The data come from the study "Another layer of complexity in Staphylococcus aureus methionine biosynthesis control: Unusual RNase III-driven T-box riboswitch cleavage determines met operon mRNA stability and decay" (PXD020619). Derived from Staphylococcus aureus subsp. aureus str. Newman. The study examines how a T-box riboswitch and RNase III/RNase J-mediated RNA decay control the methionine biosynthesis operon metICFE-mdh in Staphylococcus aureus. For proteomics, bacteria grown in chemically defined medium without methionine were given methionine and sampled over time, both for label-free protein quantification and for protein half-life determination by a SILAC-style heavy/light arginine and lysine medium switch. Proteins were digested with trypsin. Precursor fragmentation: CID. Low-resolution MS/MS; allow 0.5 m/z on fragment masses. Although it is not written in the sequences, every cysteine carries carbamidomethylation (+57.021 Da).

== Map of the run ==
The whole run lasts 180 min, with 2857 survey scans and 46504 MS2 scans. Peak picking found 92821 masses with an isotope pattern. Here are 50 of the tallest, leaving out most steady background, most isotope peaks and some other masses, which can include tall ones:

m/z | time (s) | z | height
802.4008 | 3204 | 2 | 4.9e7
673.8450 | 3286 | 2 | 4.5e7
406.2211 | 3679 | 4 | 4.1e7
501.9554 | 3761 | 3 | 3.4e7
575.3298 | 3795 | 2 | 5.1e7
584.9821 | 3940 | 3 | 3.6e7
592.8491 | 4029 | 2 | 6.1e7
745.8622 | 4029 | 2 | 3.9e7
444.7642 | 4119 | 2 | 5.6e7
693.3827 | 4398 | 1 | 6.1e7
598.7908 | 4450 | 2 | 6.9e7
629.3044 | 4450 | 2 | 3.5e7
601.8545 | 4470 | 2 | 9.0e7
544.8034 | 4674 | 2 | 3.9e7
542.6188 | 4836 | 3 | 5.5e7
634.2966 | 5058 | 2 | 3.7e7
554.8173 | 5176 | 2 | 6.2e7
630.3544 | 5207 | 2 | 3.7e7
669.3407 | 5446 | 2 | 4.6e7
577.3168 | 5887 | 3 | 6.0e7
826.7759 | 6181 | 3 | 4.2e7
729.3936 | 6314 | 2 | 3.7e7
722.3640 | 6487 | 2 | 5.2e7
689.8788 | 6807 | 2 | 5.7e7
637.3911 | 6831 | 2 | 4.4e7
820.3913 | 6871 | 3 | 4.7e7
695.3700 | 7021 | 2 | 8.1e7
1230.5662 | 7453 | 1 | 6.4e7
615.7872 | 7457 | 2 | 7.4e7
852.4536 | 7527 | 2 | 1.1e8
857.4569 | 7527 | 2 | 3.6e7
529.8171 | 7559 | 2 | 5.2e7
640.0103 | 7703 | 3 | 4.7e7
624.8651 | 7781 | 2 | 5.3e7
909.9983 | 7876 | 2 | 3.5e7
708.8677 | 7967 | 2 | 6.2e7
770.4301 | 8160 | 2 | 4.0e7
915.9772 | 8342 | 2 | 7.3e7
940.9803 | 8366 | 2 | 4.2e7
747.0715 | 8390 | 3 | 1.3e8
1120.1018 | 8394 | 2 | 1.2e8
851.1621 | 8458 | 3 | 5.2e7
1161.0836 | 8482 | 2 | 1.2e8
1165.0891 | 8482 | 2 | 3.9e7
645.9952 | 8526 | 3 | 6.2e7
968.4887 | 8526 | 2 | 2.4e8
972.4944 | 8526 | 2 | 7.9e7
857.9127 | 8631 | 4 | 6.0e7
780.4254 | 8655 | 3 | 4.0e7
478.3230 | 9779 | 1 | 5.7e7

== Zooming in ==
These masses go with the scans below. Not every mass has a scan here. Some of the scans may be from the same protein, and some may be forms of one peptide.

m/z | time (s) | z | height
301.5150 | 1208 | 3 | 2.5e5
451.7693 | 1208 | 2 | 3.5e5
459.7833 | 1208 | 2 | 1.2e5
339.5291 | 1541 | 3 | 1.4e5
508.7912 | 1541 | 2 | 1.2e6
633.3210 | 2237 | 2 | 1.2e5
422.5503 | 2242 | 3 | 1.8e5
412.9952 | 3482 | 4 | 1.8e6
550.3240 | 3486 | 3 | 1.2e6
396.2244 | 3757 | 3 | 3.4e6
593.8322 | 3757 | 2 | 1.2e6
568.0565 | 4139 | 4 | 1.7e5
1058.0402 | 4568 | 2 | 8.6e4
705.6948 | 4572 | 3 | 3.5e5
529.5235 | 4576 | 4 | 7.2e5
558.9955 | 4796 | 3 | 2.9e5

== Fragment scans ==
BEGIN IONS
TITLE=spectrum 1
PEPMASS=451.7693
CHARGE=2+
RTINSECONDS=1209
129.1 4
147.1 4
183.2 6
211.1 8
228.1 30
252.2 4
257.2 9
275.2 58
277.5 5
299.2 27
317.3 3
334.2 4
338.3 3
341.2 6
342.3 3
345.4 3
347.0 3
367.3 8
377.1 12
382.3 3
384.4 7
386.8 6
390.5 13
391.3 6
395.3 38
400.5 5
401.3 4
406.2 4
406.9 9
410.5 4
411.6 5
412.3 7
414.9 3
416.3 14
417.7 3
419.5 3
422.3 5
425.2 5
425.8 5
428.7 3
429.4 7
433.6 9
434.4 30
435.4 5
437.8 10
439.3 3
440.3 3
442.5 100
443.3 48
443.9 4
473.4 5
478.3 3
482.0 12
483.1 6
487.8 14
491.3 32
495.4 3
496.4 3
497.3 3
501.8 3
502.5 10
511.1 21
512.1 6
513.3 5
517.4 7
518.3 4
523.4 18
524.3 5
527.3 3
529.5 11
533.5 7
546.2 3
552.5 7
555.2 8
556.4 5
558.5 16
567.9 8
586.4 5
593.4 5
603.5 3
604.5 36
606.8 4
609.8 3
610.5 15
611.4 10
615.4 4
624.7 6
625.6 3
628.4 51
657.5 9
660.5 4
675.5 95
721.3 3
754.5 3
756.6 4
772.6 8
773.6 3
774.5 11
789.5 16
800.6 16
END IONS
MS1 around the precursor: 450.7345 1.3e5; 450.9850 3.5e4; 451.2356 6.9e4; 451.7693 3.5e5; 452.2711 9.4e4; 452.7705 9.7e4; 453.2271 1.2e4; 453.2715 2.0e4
Annotation: y1 147.1, y2 275.2, y4 491.3, y5 604.5, y6 675.5, y7 789.5, b2 228.1, b3 299.2, b4 412.3, b6 628.4, b7 756.6, y2-18 257.2, y5-18 586.4, b2-17 211.1, b5-18 495.4, b5-17 496.4, b6-18 610.5, y7(2+) or b4-17 395.3, prec-18(2+) 442.5
Candidate peptides:
  LNALTDKK [very strong]

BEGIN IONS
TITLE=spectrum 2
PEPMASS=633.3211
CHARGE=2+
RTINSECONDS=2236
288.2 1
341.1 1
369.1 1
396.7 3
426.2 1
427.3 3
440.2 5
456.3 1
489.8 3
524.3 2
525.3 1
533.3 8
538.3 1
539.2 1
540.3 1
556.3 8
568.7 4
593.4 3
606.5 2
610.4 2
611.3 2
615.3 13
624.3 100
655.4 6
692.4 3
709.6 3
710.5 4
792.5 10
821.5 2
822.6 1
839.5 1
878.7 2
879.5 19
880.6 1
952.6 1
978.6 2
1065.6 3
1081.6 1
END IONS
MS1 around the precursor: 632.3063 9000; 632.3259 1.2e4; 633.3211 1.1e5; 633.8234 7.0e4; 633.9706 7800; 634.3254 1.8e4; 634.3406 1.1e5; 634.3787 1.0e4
Annotation: y3 427.3, y4 556.3, y5 655.4, y6 792.5, y6(2+) 396.7, y7 879.5, y7(2+) 440.2, y8(2+) 489.8, y9 1065.6, y9(2+) 533.3, b6 611.3, b7 710.5, b8 839.5, b10 1081.6, b6-18 593.4, b7-18 692.4, b8-18 821.5, prec-18(2+) 624.3, b8-18 M+1 822.6, y7 M+1 880.6
Candidate peptides:
  EASVSHVEIER[+10.0083] [very strong]

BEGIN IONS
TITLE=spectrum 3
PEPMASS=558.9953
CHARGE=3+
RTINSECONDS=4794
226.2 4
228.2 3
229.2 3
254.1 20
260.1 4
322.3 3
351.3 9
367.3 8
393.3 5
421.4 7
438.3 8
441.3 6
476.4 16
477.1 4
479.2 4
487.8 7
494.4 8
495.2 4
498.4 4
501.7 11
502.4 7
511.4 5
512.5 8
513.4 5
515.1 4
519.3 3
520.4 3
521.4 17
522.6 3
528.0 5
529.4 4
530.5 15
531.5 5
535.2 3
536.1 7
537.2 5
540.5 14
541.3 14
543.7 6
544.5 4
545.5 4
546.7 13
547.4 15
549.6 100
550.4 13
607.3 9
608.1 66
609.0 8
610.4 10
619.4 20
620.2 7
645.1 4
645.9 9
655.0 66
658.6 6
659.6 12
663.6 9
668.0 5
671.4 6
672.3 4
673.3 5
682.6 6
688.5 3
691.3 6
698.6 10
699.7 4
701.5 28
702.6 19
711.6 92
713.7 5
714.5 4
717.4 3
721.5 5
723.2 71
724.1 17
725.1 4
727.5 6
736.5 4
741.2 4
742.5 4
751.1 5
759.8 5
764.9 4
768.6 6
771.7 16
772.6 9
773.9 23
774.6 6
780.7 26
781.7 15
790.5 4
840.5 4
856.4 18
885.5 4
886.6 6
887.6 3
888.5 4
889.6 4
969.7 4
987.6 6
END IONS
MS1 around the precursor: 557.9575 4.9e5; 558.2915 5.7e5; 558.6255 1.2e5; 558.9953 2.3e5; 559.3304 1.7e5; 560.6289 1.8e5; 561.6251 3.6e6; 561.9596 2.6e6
Annotation: y5 547.4, y7 701.5, y7(2+) 351.3, y9 886.6, y10 987.6, y10(2+) 494.4, y12(2+) 619.4, y13(2+) 655.0, y14(2+) 711.6, b2 254.1, b3 367.3, b4 438.3, b6 688.5, y12-18(2+) 610.4, y13-18(2+) 645.9, a2 226.2, y9 M+1 887.6
Candidate peptides:
  [+26.0157]-INIAIHTGKPGMVIGK [moderate]

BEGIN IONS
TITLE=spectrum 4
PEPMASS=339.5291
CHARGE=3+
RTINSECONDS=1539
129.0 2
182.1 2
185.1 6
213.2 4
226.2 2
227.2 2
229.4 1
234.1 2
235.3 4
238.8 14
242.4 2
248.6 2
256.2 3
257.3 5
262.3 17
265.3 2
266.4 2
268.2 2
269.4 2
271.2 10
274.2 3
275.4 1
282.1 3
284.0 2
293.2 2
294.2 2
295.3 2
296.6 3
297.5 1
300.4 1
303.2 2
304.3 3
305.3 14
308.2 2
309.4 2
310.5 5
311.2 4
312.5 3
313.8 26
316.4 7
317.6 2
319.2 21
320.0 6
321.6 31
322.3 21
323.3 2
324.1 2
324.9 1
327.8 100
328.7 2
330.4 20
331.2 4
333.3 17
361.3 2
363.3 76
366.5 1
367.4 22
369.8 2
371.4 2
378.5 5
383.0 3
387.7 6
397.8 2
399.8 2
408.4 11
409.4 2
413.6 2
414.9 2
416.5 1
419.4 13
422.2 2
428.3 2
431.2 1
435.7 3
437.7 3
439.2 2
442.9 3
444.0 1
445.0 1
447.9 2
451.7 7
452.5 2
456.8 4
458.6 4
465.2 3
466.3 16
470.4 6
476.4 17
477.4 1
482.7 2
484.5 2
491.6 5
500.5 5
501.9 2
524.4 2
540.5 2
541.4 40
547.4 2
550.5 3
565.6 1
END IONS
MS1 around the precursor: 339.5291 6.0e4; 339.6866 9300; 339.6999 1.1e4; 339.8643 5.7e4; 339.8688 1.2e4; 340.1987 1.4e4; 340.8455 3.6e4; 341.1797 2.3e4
Annotation: y2 262.3, y3 363.3, y4 476.4, y4(2+) 238.8, b4 470.4, b5 541.4, b5(2+) 271.2, b6(2+) 327.8, y6-18(2+) 322.3, y4 M+1 477.4
Candidate peptides:
  NKLNALTDK [very strong]

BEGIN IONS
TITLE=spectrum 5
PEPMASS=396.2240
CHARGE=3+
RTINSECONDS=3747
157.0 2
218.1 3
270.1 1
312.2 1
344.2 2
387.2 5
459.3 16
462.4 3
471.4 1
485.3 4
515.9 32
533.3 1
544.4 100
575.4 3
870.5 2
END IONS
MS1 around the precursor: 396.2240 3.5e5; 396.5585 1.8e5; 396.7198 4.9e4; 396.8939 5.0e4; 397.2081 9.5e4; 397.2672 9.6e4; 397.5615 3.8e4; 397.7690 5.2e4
Annotation: y2 218.1, y4 533.3, y7(2+) 459.3, y8(2+) 515.9, y9(2+) 544.4, b2 157.0, b3 270.1, b8(2+) 485.3
Candidate peptides:
  VGIIRDWEAK [very strong]

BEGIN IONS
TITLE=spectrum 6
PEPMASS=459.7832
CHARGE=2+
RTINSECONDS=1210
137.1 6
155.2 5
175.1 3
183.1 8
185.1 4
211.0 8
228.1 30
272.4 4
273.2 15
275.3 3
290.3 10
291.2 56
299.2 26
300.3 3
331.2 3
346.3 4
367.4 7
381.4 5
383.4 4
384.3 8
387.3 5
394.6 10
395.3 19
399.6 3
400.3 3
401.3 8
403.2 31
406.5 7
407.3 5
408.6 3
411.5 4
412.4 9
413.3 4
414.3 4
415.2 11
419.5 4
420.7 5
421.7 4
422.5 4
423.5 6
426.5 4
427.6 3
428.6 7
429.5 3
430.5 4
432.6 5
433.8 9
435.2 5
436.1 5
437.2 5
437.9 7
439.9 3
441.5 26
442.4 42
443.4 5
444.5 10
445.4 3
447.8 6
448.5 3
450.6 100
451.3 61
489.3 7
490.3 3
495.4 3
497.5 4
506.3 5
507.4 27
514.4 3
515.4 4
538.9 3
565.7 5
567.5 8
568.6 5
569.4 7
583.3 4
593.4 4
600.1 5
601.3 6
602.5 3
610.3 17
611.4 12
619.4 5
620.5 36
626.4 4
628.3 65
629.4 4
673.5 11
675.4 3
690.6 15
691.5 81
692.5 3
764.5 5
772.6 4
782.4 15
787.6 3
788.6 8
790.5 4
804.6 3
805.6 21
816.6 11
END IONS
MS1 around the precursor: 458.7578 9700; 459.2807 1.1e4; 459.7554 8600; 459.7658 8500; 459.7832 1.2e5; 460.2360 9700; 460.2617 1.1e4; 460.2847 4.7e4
Relative to scan 1, the neutral mass is about 16.03 Da heavier. Shared peaks include that scan's b2, b3, b4 and b6. Moved by the same mass: that scan's y2 to 291.2, y4 to 507.4, y5 to 620.5, y6 to 691.5, y7 to 805.6.
Annotation: y1 155.2, y2 291.2, y4 507.4, y5 620.5, y6 691.5, y7 805.6, y7(2+) 403.2, b2 228.1, b3 299.2, b4 412.4, b6 628.3, b7 764.5, y1-18 137.1, y2-18 273.2, y4-18 489.3, y6-18 673.5, b4-17 395.3, b6-18 610.3, prec-18(2+) 450.6, b6 M+1 629.4, y6 M+1 692.5
Candidate peptides:
  LNALTDK[+8.0142]K[+8.0142] [very strong]

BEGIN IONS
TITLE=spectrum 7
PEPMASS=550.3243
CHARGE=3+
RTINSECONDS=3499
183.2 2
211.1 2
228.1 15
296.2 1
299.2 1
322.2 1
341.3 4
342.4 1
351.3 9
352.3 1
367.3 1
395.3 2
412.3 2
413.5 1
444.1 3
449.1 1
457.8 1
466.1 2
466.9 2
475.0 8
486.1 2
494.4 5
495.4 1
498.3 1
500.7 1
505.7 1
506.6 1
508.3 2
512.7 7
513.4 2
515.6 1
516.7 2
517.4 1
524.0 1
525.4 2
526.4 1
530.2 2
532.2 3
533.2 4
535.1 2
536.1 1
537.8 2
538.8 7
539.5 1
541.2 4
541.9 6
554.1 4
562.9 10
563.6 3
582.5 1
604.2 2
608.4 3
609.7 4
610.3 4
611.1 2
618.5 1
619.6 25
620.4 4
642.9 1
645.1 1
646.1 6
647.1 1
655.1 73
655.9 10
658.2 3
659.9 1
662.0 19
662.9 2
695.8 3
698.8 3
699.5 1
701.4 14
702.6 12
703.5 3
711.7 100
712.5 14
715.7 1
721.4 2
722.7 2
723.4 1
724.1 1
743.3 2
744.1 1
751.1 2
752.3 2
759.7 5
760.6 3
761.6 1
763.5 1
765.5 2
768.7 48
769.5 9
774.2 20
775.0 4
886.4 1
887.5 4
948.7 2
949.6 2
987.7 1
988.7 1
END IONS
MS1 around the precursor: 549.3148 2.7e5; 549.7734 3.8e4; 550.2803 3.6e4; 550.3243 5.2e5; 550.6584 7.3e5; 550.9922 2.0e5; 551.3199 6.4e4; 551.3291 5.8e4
Annotation: y7 701.4, y7(2+) 351.3, y10(2+) 494.4, y11(2+) 562.9, y12(2+) 619.6, y13(2+) 655.1, y14(2+) 711.7, y15(2+) 768.7, b2 228.1, b3 341.3, b5 525.4, b2-17 211.1
Candidate peptides:
  INIAIHTGKPGMVIGK [very strong]

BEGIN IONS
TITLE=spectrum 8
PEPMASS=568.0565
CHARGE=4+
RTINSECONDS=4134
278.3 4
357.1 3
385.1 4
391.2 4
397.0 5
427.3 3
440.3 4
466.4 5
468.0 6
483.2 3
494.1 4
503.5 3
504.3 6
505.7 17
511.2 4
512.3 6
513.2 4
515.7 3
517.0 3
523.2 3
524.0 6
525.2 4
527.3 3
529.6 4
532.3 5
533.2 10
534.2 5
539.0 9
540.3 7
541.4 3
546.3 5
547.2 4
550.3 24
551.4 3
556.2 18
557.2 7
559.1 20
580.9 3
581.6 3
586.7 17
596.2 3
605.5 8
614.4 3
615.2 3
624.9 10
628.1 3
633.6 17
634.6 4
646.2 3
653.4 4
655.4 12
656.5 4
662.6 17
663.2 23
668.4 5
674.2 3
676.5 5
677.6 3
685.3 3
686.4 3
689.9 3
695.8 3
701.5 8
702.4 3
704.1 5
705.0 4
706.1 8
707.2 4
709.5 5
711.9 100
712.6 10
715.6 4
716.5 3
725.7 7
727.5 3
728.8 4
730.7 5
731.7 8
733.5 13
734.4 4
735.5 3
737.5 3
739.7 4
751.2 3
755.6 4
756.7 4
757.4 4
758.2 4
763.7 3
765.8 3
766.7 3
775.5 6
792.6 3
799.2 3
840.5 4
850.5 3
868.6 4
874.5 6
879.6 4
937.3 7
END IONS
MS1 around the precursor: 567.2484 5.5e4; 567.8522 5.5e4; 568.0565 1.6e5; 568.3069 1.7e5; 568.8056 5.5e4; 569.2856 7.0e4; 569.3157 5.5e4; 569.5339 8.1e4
Compared with scan 2, the neutral mass is about 1003.57 Da heavier. The peaks in common include scan 2's y3, y4 and y5.
Annotation: y3 427.3, y4 556.2, y5 655.4, y11(2+) 633.6, y12(2+) 701.5, y13(3+) 505.7, y15(3+) 586.7, y18(3+) 711.9, b4 512.3, y9(2+) or b14-18(3+) 533.2, y4 M+1 557.2, y5 M+1 656.5
Candidate peptides:
  K[+8.0142]FIDNELK[+8.0142]EASVSHVEIER[+10.0083] [very strong]

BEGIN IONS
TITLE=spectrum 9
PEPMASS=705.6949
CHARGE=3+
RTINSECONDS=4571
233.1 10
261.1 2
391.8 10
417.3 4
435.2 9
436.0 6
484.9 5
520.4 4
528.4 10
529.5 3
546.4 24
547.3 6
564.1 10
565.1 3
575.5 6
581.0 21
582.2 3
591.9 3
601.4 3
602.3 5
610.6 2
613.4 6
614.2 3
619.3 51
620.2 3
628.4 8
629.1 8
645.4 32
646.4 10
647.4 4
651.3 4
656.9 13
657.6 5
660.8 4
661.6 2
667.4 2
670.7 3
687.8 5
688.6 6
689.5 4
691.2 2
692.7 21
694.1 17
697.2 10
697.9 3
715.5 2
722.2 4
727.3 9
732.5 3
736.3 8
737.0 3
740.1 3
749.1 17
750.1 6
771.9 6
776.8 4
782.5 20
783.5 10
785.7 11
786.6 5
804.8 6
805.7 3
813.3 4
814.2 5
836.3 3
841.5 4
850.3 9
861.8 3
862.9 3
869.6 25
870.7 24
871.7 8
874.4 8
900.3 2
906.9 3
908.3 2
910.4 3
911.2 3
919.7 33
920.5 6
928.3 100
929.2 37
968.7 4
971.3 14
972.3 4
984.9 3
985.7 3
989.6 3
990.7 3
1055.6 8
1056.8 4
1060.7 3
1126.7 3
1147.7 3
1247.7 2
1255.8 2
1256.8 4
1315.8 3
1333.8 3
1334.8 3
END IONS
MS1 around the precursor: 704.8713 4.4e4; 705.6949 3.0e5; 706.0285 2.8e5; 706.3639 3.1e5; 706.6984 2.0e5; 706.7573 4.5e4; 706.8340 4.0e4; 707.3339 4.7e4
Annotation: y3 417.3, y4 546.4, y5 645.4, y6 782.5, y6(2+) 391.8, y7 869.6, y7(2+) 435.2, y8 968.7, y9 1055.6, y10 1126.7, y10(2+) 564.1, y11 1255.8, y12(2+) 692.7, y13(2+) 749.1, y15(3+) 581.0, y16(2+) 928.3, y17(3+) 656.9, b5 619.3, b6 732.5, b8 989.6, b9 1060.7, b10 1147.7, b12 1333.8, b12(2+) 667.4, b13(2+) 736.3, b14(2+) 785.7, b15(2+) 850.3, b17(2+) 971.3, b5-17 602.3, a2 233.1, y9(2+) or y4-18 528.4, y11(2+) or y5-17 628.4, y4 M+1 547.3, b5 M+1 620.2, y5 M+1 646.4, y6 M+1 783.5, y9 M+1 1056.8, b12 M+1 1334.8
Candidate peptides:
  FIDNELKEASVSHVEIER [very strong]

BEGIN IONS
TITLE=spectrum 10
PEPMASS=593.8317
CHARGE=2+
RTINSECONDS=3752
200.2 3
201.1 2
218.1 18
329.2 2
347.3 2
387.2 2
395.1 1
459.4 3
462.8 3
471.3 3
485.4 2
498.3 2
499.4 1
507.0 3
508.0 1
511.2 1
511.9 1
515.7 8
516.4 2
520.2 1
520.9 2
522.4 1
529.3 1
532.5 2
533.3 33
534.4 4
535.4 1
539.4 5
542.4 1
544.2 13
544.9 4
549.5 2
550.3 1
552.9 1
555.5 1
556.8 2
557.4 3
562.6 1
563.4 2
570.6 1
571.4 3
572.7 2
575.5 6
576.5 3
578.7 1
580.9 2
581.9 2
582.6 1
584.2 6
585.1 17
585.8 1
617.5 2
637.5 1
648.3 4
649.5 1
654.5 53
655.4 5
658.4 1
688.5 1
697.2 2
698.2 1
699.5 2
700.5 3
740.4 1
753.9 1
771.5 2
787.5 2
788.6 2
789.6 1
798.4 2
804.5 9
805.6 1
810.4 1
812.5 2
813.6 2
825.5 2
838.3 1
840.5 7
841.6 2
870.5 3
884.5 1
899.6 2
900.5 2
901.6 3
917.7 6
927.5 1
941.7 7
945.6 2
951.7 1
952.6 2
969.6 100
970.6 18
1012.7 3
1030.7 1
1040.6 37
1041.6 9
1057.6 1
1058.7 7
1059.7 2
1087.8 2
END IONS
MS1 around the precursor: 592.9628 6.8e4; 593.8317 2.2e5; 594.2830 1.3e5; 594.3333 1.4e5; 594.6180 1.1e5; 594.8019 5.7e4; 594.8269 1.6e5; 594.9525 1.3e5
Same neutral mass as scan 5, at another charge and at about the same time. Recurring here: that scan's y2, y4, y7(2+), y8(2+) and y9(2+).
Annotation: y2 218.1, y4 533.3, y5 648.3, y6 804.5, y7 917.7, y7(2+) 459.4, y8(2+) 515.7, y9 1087.8, y9(2+) 544.2, b5 539.4, b6 654.5, b7 840.5, b8 969.6, b9 1040.6, y2-18 200.2, y3-18 329.2, b8-17 952.6, a7 812.5, a8 941.7, prec-18(2+) 585.1, y4 M+1 534.4, y5 M+1 649.5, b6 M+1 655.4, y6 M+1 805.6, b7 M+1 841.6, b8 M+1 970.6, b9 M+1 1041.6
Candidate peptides:
  VGIIRDWEAK [very strong]

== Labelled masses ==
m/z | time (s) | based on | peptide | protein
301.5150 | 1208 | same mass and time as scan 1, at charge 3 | LNALTDKK | rpsC
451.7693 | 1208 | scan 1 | LNALTDKK | rpsC
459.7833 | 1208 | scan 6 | LNALTDK[+8.0142]K[+8.0142] | rpsC
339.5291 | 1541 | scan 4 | NKLNALTDK | rpsC
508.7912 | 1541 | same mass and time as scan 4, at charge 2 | NKLNALTDK | rpsC
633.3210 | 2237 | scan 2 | EASVSHVEIER[+10.0083] | rpsC
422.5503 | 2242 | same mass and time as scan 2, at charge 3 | EASVSHVEIER[+10.0083] | rpsC
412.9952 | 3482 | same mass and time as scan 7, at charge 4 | INIAIHTGKPGMVIGK | rpsC
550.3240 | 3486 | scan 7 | INIAIHTGKPGMVIGK | rpsC
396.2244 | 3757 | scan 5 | VGIIRDWEAK | rpsC
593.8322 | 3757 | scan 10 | VGIIRDWEAK | rpsC
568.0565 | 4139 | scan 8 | K[+8.0142]FIDNELK[+8.0142]EASVSHVEIER[+10.0083] | rpsC
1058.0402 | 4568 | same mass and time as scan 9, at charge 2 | FIDNELKEASVSHVEIER | rpsC
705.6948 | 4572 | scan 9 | FIDNELKEASVSHVEIER | rpsC
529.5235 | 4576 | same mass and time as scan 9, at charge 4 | FIDNELKEASVSHVEIER | rpsC
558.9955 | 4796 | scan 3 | [+26.0157]-INIAIHTGKPGMVIGK (uncertain) | rpsC, if the peptide is right

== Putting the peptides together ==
- Scans 1, 2, 4, 5, 6, 7, 8, 9 and 10: 7 peptides of Small ribosomal subunit protein uS3 (rpsC, A6QJ86). These scans cover residues 12-21, 40-58, 63-78 and 88-97 of its 217 residues. Scan 3 may belong here too.